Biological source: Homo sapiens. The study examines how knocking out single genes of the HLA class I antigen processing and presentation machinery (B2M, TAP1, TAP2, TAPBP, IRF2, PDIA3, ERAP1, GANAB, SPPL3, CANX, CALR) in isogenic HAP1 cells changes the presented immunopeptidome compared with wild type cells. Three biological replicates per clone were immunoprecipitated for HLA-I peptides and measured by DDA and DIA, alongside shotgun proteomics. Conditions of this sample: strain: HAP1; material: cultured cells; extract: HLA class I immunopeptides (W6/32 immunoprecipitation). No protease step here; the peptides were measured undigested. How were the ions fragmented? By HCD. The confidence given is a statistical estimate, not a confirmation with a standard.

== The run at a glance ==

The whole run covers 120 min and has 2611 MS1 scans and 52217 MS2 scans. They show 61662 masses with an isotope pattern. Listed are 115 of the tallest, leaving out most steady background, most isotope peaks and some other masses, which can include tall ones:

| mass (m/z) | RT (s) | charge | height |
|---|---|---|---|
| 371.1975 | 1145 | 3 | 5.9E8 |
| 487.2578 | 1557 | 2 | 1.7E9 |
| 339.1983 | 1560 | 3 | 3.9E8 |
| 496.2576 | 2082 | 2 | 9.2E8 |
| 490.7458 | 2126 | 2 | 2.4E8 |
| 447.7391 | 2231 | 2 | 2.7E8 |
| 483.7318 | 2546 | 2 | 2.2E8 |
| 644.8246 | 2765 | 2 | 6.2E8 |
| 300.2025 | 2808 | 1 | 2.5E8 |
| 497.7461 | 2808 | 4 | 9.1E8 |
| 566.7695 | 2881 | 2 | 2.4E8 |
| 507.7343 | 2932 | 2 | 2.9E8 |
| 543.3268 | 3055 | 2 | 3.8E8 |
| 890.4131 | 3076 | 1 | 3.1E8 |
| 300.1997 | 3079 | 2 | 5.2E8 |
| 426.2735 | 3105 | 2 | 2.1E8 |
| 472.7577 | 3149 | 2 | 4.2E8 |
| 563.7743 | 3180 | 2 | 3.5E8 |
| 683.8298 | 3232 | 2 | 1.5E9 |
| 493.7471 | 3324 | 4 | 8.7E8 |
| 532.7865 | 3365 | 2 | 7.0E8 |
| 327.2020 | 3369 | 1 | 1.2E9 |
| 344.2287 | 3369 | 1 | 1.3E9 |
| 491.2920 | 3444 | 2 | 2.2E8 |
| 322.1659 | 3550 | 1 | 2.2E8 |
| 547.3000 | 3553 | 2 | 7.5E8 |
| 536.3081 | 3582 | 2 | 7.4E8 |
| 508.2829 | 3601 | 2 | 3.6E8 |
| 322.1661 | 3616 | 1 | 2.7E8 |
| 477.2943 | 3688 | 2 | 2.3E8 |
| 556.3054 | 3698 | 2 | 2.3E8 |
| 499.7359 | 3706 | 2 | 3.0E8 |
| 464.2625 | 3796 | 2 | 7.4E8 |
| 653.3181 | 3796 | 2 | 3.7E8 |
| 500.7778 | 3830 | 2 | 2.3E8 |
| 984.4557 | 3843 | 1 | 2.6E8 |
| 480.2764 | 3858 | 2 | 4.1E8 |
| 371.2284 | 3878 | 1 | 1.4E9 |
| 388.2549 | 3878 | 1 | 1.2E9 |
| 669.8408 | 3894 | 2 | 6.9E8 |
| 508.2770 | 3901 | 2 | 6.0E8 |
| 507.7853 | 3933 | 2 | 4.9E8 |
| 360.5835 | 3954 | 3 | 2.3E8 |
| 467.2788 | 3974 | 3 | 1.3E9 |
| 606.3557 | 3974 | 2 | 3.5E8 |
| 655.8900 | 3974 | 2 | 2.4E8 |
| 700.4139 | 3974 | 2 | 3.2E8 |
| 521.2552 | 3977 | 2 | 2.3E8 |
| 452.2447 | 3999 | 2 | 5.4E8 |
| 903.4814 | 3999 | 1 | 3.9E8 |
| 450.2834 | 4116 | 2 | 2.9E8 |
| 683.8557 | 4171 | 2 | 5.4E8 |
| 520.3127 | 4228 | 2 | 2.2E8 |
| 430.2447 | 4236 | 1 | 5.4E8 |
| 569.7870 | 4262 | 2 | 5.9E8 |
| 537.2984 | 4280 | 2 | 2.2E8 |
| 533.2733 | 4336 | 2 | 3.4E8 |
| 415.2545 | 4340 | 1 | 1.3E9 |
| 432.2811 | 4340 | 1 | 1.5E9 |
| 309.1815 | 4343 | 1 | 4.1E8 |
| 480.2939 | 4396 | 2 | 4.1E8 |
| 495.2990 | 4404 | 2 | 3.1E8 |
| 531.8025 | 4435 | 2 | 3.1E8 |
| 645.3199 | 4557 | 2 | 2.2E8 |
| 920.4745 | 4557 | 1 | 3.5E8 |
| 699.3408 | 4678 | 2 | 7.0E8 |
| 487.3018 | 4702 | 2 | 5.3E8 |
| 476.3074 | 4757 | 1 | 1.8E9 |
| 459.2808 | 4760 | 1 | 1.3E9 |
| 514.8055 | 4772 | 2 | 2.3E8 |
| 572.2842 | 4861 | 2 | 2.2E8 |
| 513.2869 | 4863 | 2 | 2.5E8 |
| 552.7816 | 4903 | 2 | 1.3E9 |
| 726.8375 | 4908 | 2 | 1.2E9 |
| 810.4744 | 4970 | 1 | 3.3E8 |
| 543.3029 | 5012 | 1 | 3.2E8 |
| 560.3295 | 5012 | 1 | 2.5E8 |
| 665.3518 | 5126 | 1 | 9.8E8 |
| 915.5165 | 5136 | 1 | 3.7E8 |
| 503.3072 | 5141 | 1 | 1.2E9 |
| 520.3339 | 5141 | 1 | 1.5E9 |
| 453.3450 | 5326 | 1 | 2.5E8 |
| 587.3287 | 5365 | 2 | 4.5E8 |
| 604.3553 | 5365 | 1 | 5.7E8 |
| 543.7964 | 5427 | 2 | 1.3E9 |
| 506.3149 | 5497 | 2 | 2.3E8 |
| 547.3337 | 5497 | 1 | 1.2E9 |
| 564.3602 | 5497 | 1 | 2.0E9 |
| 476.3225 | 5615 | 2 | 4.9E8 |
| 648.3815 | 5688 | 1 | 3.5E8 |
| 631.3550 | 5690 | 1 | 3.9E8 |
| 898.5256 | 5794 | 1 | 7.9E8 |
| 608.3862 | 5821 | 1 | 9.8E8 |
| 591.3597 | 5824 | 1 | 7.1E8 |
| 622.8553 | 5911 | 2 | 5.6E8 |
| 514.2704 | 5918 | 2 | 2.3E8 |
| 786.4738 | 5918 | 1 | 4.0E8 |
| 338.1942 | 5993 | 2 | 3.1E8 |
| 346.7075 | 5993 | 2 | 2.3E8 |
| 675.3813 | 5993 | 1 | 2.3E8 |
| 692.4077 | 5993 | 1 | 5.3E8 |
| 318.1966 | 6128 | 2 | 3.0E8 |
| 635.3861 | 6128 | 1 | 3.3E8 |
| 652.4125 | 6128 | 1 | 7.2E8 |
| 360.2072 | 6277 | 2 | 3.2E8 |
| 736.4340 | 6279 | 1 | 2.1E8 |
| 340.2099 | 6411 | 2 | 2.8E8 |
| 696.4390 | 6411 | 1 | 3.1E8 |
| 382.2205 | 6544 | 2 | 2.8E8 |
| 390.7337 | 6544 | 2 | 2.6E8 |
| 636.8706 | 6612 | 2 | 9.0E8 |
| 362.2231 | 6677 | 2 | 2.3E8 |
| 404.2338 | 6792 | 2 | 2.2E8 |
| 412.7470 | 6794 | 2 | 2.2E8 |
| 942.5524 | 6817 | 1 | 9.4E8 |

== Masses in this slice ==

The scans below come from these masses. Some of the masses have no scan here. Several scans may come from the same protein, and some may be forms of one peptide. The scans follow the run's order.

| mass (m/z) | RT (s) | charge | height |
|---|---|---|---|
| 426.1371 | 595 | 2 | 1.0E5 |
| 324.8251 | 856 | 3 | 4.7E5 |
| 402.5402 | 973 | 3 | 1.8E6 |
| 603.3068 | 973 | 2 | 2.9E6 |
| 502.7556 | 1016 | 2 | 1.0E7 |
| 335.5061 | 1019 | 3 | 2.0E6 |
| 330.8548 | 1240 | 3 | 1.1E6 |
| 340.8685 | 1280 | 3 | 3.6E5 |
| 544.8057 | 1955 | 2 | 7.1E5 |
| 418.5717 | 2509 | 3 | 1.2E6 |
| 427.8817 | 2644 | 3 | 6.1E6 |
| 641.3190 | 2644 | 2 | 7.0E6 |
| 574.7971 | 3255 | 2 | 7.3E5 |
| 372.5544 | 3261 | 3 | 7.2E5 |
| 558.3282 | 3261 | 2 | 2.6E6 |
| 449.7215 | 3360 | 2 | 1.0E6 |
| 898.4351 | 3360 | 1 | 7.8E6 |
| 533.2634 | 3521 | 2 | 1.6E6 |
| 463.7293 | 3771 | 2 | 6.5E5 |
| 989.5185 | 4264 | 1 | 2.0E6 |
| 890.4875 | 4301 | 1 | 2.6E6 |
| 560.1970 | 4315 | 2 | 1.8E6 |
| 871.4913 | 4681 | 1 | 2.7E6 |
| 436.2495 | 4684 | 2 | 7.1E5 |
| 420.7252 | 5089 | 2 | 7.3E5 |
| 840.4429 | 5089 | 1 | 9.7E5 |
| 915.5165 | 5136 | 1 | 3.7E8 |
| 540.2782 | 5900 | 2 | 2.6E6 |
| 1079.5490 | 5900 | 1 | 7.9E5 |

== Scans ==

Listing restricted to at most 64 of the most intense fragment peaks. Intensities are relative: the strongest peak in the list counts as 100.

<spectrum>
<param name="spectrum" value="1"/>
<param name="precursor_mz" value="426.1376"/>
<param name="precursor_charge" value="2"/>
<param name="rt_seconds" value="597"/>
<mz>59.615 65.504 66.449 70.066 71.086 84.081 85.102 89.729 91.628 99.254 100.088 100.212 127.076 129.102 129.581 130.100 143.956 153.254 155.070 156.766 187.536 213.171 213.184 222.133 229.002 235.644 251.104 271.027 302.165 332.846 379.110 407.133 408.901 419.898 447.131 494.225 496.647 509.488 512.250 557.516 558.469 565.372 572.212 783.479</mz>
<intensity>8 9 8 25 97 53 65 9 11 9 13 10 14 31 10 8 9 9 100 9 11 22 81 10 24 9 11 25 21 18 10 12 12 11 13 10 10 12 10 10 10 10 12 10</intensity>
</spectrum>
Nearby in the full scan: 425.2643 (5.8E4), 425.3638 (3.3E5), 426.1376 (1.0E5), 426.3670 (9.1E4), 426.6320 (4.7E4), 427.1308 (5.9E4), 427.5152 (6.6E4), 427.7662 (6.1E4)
Plausible peptides: no confident match

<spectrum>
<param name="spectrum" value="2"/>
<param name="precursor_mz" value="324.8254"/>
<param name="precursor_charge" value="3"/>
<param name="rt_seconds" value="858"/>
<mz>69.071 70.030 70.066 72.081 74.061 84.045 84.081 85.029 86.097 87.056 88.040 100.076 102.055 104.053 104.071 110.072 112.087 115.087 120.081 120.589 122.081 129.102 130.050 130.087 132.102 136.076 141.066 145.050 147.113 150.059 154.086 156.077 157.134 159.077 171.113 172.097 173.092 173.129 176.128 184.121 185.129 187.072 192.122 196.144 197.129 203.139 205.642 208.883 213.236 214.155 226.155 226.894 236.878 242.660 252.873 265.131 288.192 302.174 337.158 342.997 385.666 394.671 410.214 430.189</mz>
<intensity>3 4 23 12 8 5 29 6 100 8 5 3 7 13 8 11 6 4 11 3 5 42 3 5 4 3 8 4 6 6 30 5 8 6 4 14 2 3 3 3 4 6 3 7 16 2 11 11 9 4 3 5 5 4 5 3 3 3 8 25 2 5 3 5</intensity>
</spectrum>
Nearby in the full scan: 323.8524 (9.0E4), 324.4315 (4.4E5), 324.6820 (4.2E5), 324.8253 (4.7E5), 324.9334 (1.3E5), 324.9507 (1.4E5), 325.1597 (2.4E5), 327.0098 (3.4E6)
Plausible peptides:
- LADGSHKNM (high)
Source protein: 2',5'-phosphodiesterase 12 (PDE12, Q6L8Q7)
Identified fragments: 150.059: y1, 265.131: y4^2+, 337.158: y6^2+, 394.671: y7^2+, 430.189: y8^2+, 185.129: b2, 385.666: y7-H2O^2+, 157.134: a2, 410.214: internal-GSHK, 84.081: imm. K-NH3, 86.097: imm. L/I, 87.056: imm. N, 88.040: imm. D, 104.053: imm. M, 110.072: imm. H

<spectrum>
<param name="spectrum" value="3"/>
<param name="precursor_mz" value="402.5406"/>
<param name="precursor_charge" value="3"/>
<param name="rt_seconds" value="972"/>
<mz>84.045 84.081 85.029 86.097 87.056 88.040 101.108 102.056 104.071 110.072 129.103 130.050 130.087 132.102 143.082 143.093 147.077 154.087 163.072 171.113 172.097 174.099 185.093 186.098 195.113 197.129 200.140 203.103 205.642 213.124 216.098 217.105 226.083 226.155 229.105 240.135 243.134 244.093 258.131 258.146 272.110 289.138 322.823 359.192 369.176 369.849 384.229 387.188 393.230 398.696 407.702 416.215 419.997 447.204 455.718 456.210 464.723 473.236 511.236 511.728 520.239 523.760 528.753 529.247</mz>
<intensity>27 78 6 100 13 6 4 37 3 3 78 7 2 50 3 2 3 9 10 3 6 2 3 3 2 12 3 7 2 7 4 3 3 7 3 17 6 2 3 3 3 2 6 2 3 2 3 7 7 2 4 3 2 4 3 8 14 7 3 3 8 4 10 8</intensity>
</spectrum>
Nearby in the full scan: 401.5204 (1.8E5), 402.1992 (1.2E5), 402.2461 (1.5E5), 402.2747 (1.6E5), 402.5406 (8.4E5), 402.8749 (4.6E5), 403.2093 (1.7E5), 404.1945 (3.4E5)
Plausible peptides:
- KEEKTTNNEL (high)
Source protein: Coiled-coil domain-containing protein 112 (CCDC112, Q8NEF3)
Identified fragments: 132.102: y1, 258.146: b2, 387.188: b3, 359.192: b6^2+, 416.215: b7^2+, 473.236: b8^2+, 243.134: y2-H2O, 240.135: b2-H2O, 369.176: b3-H2O, 185.093: b3-H2O^2+, 407.702: b7-NH3^2+, 464.723: b8-NH3^2+, 528.753: b9-H2O^2+, 529.247: b9-NH3^2+, 101.108: a1, 84.045: imm. E-H2O, 84.081: imm. K-NH3, 86.097: imm. L/I, 87.056: imm. N, 102.056: imm. E

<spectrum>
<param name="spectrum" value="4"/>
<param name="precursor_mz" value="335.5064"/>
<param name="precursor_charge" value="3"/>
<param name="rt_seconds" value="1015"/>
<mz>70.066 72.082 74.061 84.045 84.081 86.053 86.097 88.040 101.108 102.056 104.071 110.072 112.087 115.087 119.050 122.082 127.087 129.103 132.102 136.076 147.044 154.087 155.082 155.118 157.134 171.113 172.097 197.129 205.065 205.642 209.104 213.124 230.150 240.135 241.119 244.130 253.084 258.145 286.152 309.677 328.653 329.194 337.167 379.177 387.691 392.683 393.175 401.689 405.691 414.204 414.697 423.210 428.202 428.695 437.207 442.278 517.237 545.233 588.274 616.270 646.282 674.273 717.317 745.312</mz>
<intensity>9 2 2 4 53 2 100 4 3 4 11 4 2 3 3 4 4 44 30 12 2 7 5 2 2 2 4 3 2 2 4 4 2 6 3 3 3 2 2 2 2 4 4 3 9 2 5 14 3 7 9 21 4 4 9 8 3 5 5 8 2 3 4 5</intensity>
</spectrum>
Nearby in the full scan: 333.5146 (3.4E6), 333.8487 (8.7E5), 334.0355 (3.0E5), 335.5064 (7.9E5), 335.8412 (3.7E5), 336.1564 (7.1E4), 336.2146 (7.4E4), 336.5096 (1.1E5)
Plausible peptides:
- KESGDREAL (high)
Source protein: Ketosamine-3-kinase (FN3KRP, Q9HA64)
Identified fragments: 132.102: y1, 258.145: b2, 337.167: b6^2+, 401.689: b7^2+, 437.207: b8^2+, 240.135: b2-H2O, 241.119: b2-NH3, 328.653: b6-NH3^2+, 392.683: b7-H2O^2+, 393.175: b7-NH3^2+, 428.202: b8-H2O^2+, 428.695: b8-NH3^2+, 101.108: a1, 230.150: a2, 84.045: imm. E-H2O, 84.081: imm. K-NH3, 86.097: imm. L/I, 88.040: imm. D, 102.056: imm. E, 112.087: imm. R-NH3

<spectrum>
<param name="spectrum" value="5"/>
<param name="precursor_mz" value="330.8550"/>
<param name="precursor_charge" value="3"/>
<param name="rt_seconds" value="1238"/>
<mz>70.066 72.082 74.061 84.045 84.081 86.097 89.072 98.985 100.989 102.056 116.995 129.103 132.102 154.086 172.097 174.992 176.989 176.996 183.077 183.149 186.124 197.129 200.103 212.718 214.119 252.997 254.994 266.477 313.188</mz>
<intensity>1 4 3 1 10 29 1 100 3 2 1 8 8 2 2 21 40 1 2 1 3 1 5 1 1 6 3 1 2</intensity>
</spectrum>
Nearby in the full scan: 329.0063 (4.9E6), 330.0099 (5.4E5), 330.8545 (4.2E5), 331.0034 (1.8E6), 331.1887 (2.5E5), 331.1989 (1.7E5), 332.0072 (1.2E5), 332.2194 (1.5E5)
Plausible peptides:
- KVEKGETSL (low)
Source protein: Developmental pluripotency-associated protein 4 (DPPA4, Q7L190), if the peptide is right
Identified fragments: 132.102: y1, 72.082: imm. V, 74.061: imm. T, 84.045: imm. E-H2O, 84.081: imm. K-NH3, 86.097: imm. L/I, 102.056: imm. E

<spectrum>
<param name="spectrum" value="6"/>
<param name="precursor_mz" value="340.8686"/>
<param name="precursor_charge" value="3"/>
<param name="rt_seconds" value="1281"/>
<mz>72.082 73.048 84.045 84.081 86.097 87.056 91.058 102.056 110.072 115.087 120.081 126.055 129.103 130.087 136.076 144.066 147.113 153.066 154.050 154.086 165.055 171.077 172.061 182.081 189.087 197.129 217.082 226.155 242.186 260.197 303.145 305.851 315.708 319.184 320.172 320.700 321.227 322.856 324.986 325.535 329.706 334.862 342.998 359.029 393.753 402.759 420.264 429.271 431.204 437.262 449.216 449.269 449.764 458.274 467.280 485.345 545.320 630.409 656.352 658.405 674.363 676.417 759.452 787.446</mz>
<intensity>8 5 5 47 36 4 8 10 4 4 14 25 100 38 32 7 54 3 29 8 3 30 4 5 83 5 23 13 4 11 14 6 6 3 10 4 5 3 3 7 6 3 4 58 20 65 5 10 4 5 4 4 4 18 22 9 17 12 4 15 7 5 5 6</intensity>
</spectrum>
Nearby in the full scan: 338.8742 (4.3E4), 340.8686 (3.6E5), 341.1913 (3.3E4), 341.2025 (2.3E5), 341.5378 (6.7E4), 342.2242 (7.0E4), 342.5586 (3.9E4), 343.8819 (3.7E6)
Plausible peptides:
- SEYRPKIK (high)
Source protein: High mobility group protein B1 (HMGB1, P09429) (or a close relative)
Identified fragments: 147.113: y1, 260.197: y2, 485.345: y4, 321.227: y5^2+, 402.759: y6^2+, 467.280: y7^2+, 217.082: b2, 129.103: y1-H2O, 130.087: y1-NH3, 242.186: y2-H2O, 458.274: y7-H2O^2+, 189.087: a2, 334.862: precursor-H2O^3+, 226.155: internal-PK, 320.172: internal-YR, 431.204: internal-EYR-H2O, 449.216: internal-EYR, 545.320: internal-YRPK, 84.045: imm. E-H2O, 84.081: imm. K-NH3, 86.097: imm. L/I, 102.056: imm. E, 136.076: imm. Y

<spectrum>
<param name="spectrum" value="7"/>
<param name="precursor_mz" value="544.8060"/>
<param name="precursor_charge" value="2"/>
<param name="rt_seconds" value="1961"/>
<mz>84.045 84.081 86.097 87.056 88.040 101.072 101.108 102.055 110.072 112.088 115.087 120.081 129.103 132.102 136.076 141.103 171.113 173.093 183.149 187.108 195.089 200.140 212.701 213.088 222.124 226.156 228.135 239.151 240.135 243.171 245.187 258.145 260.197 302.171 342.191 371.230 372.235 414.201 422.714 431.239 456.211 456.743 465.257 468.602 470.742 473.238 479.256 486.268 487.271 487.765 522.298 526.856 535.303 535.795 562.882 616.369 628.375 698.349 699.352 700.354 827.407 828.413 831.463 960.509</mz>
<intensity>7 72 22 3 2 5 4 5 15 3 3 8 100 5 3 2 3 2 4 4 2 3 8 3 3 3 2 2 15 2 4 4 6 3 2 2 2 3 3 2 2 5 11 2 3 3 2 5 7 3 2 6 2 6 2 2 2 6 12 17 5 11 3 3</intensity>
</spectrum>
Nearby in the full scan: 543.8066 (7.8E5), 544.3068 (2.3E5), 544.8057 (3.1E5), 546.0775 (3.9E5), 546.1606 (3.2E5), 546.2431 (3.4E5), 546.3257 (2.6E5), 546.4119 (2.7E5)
Plausible peptides:
- KETNKENLL (high)
Source protein: Cytoskeleton-associated protein 2-like (CKAP2L, Q8IYA6)
Identified fragments: 132.102: y1, 245.187: y2, 616.369: y5, 831.463: y7, 960.509: y8, 258.145: b2, 473.238: b4, 422.714: b7^2+, 479.256: b8^2+, 240.135: b2-H2O, 456.211: b4-NH3, 827.407: b7-NH3, 414.201: b7-NH3^2+, 470.742: b8-NH3^2+, 101.108: a1, 535.795: precursor-H2O^2+, 84.045: imm. E-H2O, 84.081: imm. K-NH3, 86.097: imm. L/I, 87.056: imm. N, 102.055: imm. E

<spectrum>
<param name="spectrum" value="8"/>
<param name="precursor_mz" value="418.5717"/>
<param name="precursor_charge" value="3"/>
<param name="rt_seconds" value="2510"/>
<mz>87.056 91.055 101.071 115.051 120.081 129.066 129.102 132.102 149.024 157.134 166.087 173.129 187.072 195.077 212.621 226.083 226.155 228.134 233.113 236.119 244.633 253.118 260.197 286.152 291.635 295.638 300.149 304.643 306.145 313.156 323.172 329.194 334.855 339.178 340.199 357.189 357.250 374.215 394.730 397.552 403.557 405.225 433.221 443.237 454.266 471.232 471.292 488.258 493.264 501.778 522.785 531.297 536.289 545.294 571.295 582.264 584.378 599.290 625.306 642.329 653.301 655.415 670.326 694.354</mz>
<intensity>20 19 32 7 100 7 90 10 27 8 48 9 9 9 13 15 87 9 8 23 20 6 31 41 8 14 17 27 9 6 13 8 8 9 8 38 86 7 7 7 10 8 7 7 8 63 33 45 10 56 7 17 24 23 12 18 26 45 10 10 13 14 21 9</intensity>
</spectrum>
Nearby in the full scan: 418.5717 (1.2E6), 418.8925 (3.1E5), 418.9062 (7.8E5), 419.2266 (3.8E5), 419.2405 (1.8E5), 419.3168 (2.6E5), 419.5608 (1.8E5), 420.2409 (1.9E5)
Plausible peptides:
- REANQAINPKL (high)
Source protein: Probable ATP-dependent RNA helicase DDX5 (DDX5, P17844)
Identified fragments: 132.102: y1, 260.197: y2, 357.250: y3, 471.292: y4, 584.378: y5, 655.415: y6, 286.152: b2, 357.189: b3, 471.232: b4, 236.119: b4^2+, 599.290: b5, 300.149: b5^2+, 670.326: b6, 454.266: y4-NH3, 339.178: b3-H2O, 582.264: b5-NH3, 291.635: b5-NH3^2+, 653.301: b6-NH3, 329.194: a3, 443.237: a4, 571.295: a5, 642.329: a6, 340.199: internal-NPK, 87.056: imm. N, 101.071: imm. Q

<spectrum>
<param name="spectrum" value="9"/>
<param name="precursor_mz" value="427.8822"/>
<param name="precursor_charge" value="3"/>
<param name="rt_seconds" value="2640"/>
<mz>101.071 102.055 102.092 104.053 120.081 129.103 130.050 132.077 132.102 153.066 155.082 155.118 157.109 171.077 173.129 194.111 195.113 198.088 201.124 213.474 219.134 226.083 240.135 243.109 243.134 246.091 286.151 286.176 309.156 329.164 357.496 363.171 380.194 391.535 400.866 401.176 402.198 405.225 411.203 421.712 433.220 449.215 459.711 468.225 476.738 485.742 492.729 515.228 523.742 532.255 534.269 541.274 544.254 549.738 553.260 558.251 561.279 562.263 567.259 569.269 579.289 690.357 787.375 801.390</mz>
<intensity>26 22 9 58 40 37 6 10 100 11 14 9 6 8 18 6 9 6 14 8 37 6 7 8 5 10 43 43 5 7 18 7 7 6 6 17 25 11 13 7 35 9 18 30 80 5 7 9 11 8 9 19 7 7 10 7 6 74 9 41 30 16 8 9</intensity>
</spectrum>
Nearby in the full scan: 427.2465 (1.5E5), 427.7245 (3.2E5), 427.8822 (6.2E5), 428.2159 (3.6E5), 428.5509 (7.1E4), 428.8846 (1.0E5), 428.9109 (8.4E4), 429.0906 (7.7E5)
Plausible peptides:
- REFEKMNQSL (high)
Source protein: DNA mismatch repair protein Msh6 (MSH6, P52701)
Identified fragments: 132.102: y1, 219.134: y2, 286.151: b2, 433.220: b3, 562.263: b4, 690.357: b5, 411.203: b6^2+, 468.225: b7^2+, 532.255: b8^2+, 201.124: y2-H2O, 544.254: b4-H2O, 402.198: b6-H2O^2+, 459.711: b7-NH3^2+, 523.742: b8-NH3^2+, 567.259: b9-NH3^2+, 405.225: a3, 534.269: a4, 243.109: internal-NQ, 246.091: internal-MN, 101.071: imm. Q, 102.055: imm. E, 104.053: imm. M, 120.081: imm. F

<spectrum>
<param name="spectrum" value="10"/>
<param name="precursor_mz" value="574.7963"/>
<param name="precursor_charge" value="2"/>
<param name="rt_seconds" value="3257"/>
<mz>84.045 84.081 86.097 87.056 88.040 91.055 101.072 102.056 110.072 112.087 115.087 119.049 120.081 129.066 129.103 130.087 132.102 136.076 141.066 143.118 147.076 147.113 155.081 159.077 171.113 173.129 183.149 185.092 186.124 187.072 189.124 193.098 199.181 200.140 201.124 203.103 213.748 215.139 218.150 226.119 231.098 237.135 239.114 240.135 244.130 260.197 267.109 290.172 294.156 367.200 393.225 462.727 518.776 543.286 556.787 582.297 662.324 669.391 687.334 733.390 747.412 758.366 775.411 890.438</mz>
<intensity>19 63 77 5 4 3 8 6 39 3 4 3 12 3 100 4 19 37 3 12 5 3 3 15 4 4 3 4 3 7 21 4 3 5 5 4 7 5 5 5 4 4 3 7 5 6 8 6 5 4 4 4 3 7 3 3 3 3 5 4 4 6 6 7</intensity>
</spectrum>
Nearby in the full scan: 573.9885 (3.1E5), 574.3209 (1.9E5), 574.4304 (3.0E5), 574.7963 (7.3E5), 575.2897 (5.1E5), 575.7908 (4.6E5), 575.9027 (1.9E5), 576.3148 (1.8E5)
Plausible peptides:
- KESNDLATTGL (high)
Source protein: High mobility group protein 20A (HMG20A, Q9NP66)
Identified fragments: 132.102: y1, 189.124: y2, 290.172: y3, 687.334: b6, 758.366: b7, 171.113: y2-H2O, 240.135: b2-H2O, 84.045: imm. E-H2O, 84.081: imm. K-NH3, 86.097: imm. L/I, 87.056: imm. N, 88.040: imm. D, 102.056: imm. E

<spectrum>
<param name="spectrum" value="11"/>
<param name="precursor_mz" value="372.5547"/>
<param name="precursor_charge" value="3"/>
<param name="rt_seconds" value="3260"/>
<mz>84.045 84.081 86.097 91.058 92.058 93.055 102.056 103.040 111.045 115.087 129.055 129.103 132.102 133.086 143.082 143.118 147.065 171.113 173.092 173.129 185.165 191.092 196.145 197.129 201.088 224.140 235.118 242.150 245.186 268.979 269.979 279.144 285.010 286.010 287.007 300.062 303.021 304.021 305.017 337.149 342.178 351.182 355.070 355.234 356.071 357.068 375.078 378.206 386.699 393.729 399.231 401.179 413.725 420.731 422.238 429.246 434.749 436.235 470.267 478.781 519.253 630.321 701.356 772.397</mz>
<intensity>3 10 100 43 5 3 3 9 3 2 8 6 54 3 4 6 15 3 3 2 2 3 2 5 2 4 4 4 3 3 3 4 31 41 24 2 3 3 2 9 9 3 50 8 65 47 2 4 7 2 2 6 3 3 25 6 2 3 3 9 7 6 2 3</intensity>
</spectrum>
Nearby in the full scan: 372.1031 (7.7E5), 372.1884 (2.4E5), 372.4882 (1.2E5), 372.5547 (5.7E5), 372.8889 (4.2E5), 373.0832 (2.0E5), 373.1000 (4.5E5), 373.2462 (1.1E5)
Plausible peptides:
- REDTKAAVLL (high)
Source protein: ATP-dependent RNA helicase DDX54 (DDX54, Q8TDD1)
Identified fragments: 132.102: y1, 245.186: y2, 401.179: b3, 630.321: b5, 701.356: b6, 351.182: b6^2+, 772.397: b7, 386.699: b7^2+, 436.235: b8^2+, 342.178: b6-H2O^2+, 242.150: internal-AAV, 355.234: internal-AAVL, 84.045: imm. E-H2O, 84.081: imm. K-NH3, 86.097: imm. L/I, 102.056: imm. E

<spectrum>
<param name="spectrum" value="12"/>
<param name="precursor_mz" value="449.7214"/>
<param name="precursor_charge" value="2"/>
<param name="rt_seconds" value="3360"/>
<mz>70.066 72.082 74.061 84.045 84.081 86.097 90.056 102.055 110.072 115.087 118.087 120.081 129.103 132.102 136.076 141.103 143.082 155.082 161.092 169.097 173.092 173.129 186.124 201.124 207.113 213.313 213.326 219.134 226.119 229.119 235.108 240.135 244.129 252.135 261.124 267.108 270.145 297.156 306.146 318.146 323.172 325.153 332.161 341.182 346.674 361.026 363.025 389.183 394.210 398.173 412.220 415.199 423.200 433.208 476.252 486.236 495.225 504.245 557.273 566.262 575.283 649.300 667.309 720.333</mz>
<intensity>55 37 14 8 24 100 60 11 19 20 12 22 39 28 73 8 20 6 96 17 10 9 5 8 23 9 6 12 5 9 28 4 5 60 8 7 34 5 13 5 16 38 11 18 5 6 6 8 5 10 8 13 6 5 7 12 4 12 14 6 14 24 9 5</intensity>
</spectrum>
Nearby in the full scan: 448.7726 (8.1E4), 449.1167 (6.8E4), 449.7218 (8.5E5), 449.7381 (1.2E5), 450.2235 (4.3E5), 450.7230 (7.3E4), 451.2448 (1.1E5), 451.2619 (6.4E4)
Plausible peptides:
- YAYPATAAA (fairly high)
- AYAYPATAA (very low)
Source protein: Probable ATP-dependent RNA helicase DDX5 (DDX5, P17844)
Identified fragments (first sequence): 90.056: y1, 161.092: y2, 235.108: b2, 398.173: b3, 495.225: b4, 566.262: b5, 667.309: b6, 143.082: y2-H2O, 649.300: b6-H2O, 720.333: b7-H2O, 207.113: a2, 226.119: internal-ATA-H2O, 244.129: internal-ATA, 252.135: internal-PAT-H2O, 270.145: internal-PAT, 332.161: internal-AYP, 341.182: internal-PATA, 412.220: internal-PATAA, 433.208: internal-YPAT, 70.066: imm. P, 74.061: imm. T, 136.076: imm. Y

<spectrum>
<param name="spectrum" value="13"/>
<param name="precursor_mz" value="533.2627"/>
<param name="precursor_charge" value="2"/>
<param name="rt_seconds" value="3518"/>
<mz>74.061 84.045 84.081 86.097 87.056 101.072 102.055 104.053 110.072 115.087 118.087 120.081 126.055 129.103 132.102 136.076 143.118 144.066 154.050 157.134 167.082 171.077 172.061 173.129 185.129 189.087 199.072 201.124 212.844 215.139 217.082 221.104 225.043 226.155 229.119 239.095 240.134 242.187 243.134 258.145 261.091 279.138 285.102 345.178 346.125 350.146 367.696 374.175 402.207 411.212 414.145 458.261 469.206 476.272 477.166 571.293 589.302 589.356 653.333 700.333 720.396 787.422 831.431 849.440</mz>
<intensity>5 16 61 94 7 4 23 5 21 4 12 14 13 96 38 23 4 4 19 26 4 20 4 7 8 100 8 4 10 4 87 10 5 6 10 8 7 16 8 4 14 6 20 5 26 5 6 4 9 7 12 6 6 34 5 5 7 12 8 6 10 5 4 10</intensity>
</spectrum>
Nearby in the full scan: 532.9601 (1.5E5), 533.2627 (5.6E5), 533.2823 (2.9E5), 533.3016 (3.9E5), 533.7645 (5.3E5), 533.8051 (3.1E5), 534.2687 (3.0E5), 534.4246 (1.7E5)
Plausible peptides:
- SEEMIKSEL (high)
Source protein: Synergin gamma (SYNRG, Q9UMZ2)
Identified fragments: 132.102: y1, 476.272: y4, 589.356: y5, 720.396: y6, 849.440: y7, 217.082: b2, 346.125: b3, 477.166: b4, 243.134: y2-H2O, 458.261: y4-H2O, 831.431: y7-H2O, 199.072: b2-H2O, 700.333: b6-H2O, 189.087: a2, 242.187: internal-IK, 261.091: internal-EM, 345.178: internal-KSE, 374.175: internal-EMI, 84.045: imm. E-H2O, 84.081: imm. K-NH3, 86.097: imm. L/I, 102.055: imm. E, 104.053: imm. M

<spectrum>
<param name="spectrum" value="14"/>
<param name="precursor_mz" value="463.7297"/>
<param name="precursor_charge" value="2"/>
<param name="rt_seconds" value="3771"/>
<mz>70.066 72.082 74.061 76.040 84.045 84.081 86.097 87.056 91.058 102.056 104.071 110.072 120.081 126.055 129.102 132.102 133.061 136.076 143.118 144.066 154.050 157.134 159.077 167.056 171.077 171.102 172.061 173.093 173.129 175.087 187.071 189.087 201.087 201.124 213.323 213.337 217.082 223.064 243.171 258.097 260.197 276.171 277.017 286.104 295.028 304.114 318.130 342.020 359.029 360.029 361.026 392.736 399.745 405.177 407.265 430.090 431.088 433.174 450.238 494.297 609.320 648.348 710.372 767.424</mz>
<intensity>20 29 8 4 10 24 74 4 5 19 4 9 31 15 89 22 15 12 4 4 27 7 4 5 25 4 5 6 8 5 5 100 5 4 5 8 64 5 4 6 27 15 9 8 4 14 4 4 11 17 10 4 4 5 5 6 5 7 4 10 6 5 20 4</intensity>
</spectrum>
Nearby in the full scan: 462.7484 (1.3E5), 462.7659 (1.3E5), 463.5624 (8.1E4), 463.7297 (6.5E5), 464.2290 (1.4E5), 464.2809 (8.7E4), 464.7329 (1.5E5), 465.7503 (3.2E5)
Plausible peptides:
- SETDSFKL (high)
Source protein: Synergin gamma (SYNRG, Q9UMZ2)
Identified fragments: 132.102: y1, 260.197: y2, 407.265: y3, 494.297: y4, 609.320: y5, 710.372: y6, 217.082: b2, 318.130: b3, 243.171: y2-NH3, 189.087: a2, 276.171: internal-FK, 286.104: internal-TDS-H2O, 304.114: internal-TDS, 74.061: imm. T, 84.045: imm. E-H2O, 84.081: imm. K-NH3, 86.097: imm. L/I, 102.056: imm. E, 120.081: imm. F

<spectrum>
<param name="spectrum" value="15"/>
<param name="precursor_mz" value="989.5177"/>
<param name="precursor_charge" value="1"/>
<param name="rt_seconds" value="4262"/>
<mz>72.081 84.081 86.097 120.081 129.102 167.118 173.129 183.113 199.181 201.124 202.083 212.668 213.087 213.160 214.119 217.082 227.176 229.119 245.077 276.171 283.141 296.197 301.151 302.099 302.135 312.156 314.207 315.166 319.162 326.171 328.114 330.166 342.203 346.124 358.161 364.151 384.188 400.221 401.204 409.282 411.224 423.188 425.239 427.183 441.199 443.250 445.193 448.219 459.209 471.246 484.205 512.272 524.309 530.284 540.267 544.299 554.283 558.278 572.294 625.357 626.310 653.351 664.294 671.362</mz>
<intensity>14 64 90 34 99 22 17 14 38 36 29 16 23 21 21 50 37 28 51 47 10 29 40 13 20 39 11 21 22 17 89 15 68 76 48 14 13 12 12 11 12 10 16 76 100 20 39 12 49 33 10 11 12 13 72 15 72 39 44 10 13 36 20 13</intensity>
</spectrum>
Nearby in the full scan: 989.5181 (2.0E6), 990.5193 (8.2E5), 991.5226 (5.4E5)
Plausible peptides:
- ILDETVNSV (high)
Source protein: Ran-binding protein 6 (RANBP6, O60518)
Identified fragments: 319.162: y3, 227.176: b2, 342.203: b3, 471.246: b4, 572.294: b5, 671.362: b6, 301.151: y3-H2O, 400.221: y4-H2O, 401.204: y4-NH3, 554.283: b5-H2O, 653.351: b6-H2O, 199.181: a2, 314.207: a3, 443.250: a4, 544.299: a5, 312.156: internal-ETV-H2O, 315.166: internal-TVN, 328.114: internal-DET-H2O, 330.166: internal-ETV, 346.124: internal-DET, 358.161: internal-LDE, 445.193: internal-DETV, 459.209: internal-LDET, 72.081: imm. V, 86.097: imm. L/I

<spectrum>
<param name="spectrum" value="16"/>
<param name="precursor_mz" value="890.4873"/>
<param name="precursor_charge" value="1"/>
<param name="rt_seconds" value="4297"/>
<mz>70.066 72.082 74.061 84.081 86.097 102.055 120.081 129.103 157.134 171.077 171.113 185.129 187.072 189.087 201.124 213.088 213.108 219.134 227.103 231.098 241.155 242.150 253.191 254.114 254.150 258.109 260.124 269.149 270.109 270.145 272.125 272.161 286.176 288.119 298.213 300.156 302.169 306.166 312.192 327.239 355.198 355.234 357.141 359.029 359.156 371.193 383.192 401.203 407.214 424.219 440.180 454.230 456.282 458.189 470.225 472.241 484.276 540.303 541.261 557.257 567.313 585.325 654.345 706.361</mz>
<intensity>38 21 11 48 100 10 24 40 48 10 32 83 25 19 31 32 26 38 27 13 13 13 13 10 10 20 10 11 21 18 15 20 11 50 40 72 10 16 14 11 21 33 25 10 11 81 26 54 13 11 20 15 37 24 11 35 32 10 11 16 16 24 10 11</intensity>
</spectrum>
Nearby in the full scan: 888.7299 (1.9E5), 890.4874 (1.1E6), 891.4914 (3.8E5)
Plausible peptides:
- AILGETSTV (high)
Source protein: NF-kappa-B inhibitor beta (NFKBIB, Q15653)
Identified fragments: 219.134: y2, 306.166: y3, 407.214: y4, 706.361: y7, 185.129: b2, 298.213: b3, 355.234: b4, 484.276: b5, 585.325: b6, 201.124: y2-H2O, 567.313: b6-H2O, 654.345: b7-H2O, 157.134: a2, 327.239: a4, 456.282: a5, 270.109: internal-GET-H2O, 288.119: internal-GET, 300.156: internal-LGE, 401.203: internal-LGET, 72.082: imm. V, 74.061: imm. T, 86.097: imm. L/I, 102.055: imm. E

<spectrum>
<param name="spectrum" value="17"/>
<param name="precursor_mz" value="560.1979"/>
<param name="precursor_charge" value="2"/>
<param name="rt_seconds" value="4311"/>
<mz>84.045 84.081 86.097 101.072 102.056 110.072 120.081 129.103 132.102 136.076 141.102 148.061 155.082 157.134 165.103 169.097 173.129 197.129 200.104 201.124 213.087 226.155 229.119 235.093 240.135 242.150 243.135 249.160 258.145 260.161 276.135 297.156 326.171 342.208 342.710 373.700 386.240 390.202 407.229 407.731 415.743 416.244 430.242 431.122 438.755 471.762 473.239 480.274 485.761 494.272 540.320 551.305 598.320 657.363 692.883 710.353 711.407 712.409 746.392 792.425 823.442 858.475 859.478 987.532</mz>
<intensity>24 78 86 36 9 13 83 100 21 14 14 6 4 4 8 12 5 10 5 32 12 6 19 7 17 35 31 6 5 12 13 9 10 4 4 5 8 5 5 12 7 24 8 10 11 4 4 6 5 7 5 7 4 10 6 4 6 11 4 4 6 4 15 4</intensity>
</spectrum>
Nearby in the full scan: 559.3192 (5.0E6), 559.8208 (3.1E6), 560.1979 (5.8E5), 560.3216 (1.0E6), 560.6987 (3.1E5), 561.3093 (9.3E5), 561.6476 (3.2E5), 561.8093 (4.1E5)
Plausible peptides: none found

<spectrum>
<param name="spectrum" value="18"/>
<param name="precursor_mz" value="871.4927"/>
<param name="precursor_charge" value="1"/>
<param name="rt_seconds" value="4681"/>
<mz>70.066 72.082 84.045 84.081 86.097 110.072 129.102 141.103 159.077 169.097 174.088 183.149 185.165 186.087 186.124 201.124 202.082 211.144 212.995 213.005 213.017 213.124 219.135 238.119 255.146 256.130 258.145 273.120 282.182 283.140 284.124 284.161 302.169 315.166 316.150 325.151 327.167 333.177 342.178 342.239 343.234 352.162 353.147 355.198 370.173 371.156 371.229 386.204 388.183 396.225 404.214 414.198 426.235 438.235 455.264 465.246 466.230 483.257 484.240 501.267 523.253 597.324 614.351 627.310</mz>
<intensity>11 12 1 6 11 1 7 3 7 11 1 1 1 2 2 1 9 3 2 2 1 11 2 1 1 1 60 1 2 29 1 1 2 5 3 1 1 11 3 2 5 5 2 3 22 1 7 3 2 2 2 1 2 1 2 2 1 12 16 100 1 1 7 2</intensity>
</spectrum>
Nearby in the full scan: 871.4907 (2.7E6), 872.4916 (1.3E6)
Plausible peptides:
- SAVIPANSL (high)
Source protein: Sal-like protein 1 (SALL1, Q9NSC2)
Identified fragments: 219.135: y2, 333.177: y3, 404.214: y4, 501.267: y5, 614.351: y6, 159.077: b2, 258.145: b3, 371.229: b4, 201.124: y2-H2O, 315.166: y3-H2O, 386.204: y4-H2O, 483.257: y5-H2O, 484.240: y5-NH3, 597.324: y6-NH3, 343.234: a4, 141.103: internal-PA-CO, 169.097: internal-PA, 174.088: internal-NS-CO, 183.149: internal-IP-CO, 186.087: internal-AN, 202.082: internal-NS, 211.144: internal-IP, 273.120: internal-ANS, 282.182: internal-IPA, 283.140: internal-PAN, 370.173: internal-PANS, 396.225: internal-IPAN, 70.066: imm. P, 72.082: imm. V, 86.097: imm. L/I

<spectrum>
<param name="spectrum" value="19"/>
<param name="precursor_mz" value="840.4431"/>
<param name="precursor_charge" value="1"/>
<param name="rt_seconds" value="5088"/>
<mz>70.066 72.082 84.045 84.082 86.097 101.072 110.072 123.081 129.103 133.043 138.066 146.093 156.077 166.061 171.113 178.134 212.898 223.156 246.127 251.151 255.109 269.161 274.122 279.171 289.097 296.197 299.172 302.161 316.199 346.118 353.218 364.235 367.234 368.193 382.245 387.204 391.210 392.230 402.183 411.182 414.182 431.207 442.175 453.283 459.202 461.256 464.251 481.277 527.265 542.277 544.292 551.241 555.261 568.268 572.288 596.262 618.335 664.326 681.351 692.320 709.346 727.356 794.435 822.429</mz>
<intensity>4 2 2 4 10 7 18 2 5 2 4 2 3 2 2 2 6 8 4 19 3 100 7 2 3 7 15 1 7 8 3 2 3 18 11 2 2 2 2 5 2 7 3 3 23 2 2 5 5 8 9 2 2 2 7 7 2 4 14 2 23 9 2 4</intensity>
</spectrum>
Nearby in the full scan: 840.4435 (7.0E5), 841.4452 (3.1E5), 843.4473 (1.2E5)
Plausible peptides:
- GLAGCGHLL (fairly high)
Source protein: Cysteine-rich motor neuron 1 protein (CRIM1, Q9NZV1)
Identified fragments: 382.245: y3, 542.277: y5, 171.113: b2, 299.172: b4, 402.183: b5, 459.202: b6, 596.262: b7, 709.346: b8, 364.235: y3-H2O, 431.207: a6, 568.268: a7, 681.351: a8, 822.429: precursor-H2O, 289.097: internal-AGCG, 411.182: internal-CGHL, 86.097: imm. L/I, 110.072: imm. H

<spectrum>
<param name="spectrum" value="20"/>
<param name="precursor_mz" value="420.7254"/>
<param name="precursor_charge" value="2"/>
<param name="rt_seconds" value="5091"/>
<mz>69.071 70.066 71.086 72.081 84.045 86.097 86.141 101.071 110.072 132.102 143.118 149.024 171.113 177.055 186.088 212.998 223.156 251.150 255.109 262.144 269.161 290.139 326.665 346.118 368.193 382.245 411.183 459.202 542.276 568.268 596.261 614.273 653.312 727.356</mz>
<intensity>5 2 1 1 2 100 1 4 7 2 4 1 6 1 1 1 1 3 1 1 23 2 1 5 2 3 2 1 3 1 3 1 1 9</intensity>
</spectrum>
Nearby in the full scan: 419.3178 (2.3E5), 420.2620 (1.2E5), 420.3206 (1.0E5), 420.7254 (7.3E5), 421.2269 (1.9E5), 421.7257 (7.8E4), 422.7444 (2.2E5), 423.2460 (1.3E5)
Same neutral mass as scan 19, at another charge and at about the same time. Shared peaks include that scan's b2, b6, b7, y3 and y5.
Plausible peptides:
- GLAGCGHLL (fairly high)
Source protein: Cysteine-rich motor neuron 1 protein (CRIM1, Q9NZV1)
Identified fragments: 132.102: y1, 382.245: y3, 542.276: y5, 171.113: b2, 459.202: b6, 596.261: b7, 143.118: a2, 568.268: a7, 223.156: internal-HL-CO, 251.150: internal-HL, 411.183: internal-CGHL, 86.097: imm. L/I, 110.072: imm. H

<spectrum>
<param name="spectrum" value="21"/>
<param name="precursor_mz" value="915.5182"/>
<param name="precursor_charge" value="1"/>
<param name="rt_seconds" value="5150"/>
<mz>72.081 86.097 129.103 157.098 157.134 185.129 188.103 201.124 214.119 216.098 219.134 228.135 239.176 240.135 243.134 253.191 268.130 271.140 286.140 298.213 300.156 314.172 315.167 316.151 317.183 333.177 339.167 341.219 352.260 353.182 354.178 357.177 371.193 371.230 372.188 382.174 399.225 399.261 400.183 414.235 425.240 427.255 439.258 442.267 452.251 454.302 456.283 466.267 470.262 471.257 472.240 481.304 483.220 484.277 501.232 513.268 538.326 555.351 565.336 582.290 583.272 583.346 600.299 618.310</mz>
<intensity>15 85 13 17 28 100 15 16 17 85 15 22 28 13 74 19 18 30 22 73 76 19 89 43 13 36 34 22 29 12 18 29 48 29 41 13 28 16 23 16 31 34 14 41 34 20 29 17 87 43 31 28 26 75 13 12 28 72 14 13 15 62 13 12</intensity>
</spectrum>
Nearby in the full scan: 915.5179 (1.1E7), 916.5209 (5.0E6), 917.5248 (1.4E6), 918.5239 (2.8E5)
Plausible peptides:
- ALLEGVNTV (high)
Source protein: Developmental pluripotency-associated protein 4 (DPPA4, Q7L190)
Identified fragments: 219.134: y2, 333.177: y3, 618.310: y6, 185.129: b2, 298.213: b3, 427.255: b4, 484.277: b5, 583.346: b6, 201.124: y2-H2O, 315.167: y3-H2O, 414.235: y4-H2O, 471.257: y5-H2O, 472.240: y5-NH3, 600.299: y6-H2O, 466.267: b5-H2O, 565.336: b6-H2O, 157.134: a2, 399.261: a4, 456.283: a5, 555.351: a6, 268.130: internal-EGV-H2O, 271.140: internal-GVN, 286.140: internal-EGV, 300.156: internal-LEG, 372.188: internal-GVNT, 399.225: internal-LEGV, 400.183: internal-EGVN, 72.081: imm. V, 86.097: imm. L/I

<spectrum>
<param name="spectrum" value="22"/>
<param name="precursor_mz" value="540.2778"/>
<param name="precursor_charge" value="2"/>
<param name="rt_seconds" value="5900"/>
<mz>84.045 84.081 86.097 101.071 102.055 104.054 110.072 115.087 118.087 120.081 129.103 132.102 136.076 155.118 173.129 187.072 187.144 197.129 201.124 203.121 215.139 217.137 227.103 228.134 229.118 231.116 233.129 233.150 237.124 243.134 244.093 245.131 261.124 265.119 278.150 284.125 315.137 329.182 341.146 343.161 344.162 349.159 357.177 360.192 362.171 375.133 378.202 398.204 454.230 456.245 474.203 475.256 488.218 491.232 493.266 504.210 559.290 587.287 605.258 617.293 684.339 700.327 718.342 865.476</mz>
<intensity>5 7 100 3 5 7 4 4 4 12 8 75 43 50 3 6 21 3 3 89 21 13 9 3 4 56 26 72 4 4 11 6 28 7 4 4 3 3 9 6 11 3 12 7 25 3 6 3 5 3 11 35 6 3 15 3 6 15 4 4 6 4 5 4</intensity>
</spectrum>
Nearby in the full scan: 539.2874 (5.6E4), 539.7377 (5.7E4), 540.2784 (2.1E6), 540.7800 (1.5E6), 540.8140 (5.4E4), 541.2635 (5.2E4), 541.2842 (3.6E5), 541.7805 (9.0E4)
Plausible peptides:
- VMIGGEPYTL (high)
Source protein: Cell division control protein 42 homolog (CDC42, P60953)
Identified fragments: 132.102: y1, 233.150: y2, 493.266: y4, 231.116: b2, 587.287: b6, 684.339: b7, 215.139: y2-H2O, 378.202: y3-H2O, 475.256: y4-H2O, 718.342: y7-H2O, 203.121: a2, 559.290: a6, 187.072: internal-GE, 217.137: internal-MI-CO, 227.103: internal-EP, 228.134: internal-IGG, 233.129: internal-PY-CO, 237.124: internal-YT-CO, 244.093: internal-GGE, 245.131: internal-MI, 261.124: internal-PY, 265.119: internal-YT, 284.125: internal-GEP, 341.146: internal-GGEP, 344.162: internal-PYT-H2O, 357.177: internal-IGGE, 362.171: internal-PYT, 84.045: imm. E-H2O, 86.097: imm. L/I, 102.055: imm. E, 104.054: imm. M, 136.076: imm. Y

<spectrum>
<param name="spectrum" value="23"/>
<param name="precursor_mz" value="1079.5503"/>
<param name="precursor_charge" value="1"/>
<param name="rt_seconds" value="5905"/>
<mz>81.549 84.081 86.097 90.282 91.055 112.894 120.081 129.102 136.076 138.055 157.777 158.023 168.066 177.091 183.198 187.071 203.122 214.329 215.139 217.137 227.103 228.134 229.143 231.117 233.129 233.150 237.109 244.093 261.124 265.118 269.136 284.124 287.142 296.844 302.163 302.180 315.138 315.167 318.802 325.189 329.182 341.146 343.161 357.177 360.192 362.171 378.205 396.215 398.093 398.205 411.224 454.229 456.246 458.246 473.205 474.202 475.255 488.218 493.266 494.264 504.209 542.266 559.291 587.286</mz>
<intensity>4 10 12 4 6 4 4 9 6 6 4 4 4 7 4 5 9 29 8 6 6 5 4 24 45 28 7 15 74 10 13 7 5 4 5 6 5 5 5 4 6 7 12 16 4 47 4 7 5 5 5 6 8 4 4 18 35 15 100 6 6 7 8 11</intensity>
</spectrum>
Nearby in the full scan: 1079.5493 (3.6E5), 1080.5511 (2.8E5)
Same neutral mass as scan 22, in a different charge state and at about the same time. Recurring here: scan 22's b2, b6, y2 and y4.
Plausible peptides:
- VMIGGEPYTL (high)
Source protein: Cell division control protein 42 homolog (CDC42, P60953)
Identified fragments: 233.150: y2, 396.215: y3, 493.266: y4, 231.117: b2, 458.246: b5, 587.286: b6, 215.139: y2-H2O, 378.205: y3-H2O, 475.255: y4-H2O, 203.122: a2, 559.291: a6, 228.134: internal-IGG, 244.093: internal-GGE, 284.124: internal-GEP, 341.146: internal-GGEP, 357.177: internal-IGGE, 362.171: internal-PYT, 86.097: imm. L/I, 136.076: imm. Y

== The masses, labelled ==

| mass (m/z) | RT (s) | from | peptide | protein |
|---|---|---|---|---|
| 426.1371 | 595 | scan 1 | unknown | - |
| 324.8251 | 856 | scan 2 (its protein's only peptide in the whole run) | LADGSHKNM | PDE12 (rests on one peptide) |
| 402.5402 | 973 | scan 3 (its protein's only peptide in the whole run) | KEEKTTNNEL | CCDC112 (rests on one peptide) |
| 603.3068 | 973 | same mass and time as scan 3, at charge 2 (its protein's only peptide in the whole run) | KEEKTTNNEL | CCDC112 (rests on one peptide) |
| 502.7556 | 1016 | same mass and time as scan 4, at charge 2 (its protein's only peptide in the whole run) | KESGDREAL | FN3KRP (rests on one peptide) |
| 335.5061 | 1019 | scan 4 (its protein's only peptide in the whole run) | KESGDREAL | FN3KRP (rests on one peptide) |
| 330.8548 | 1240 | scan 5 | KVEKGETSL (uncertain) | DPPA4, if the peptide is right |
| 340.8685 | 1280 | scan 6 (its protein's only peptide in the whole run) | SEYRPKIK | HMGB1 (or a close relative) (rests on one peptide) |
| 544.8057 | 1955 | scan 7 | KETNKENLL | CKAP2L |
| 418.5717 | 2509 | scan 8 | REANQAINPKL | DDX5 |
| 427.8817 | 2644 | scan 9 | REFEKMNQSL | MSH6 |
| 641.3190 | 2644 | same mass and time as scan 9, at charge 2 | REFEKMNQSL | MSH6 |
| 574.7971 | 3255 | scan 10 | KESNDLATTGL | HMG20A |
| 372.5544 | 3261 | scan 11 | REDTKAAVLL | DDX54 |
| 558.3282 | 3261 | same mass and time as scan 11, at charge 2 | REDTKAAVLL | DDX54 |
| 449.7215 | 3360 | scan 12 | YAYPATAAA | DDX5 |
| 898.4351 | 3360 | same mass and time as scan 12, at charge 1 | YAYPATAAA | DDX5 |
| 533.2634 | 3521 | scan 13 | SEEMIKSEL | SYNRG |
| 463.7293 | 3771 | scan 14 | SETDSFKL | SYNRG |
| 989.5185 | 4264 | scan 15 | ILDETVNSV | RANBP6 |
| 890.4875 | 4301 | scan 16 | AILGETSTV | NFKBIB |
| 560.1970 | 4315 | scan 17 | unknown | - |
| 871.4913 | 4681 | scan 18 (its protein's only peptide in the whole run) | SAVIPANSL | SALL1 (rests on one peptide) |
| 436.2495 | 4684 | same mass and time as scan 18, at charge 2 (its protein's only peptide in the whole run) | SAVIPANSL | SALL1 (rests on one peptide) |
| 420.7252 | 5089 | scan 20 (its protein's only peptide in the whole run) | GLAGCGHLL | CRIM1 (rests on one peptide) |
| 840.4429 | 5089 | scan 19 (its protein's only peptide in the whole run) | GLAGCGHLL | CRIM1 (rests on one peptide) |
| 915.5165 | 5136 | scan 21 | ALLEGVNTV | DPPA4 |
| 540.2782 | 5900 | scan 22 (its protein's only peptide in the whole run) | VMIGGEPYTL | CDC42 (rests on one peptide) |
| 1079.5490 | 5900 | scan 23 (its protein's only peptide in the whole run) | VMIGGEPYTL | CDC42 (rests on one peptide) |

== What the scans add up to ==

- Scans 8 and 12: 2 peptides of Probable ATP-dependent RNA helicase DDX5 (DDX5, P17844). These scans cover residues 461-471 and 593-601 of its 614 residues.
- Scans 13 and 14: 2 peptides of Synergin gamma (SYNRG, Q9UMZ2). These scans cover residues 1051-1059 and 1275-1282 of its 1314 residues.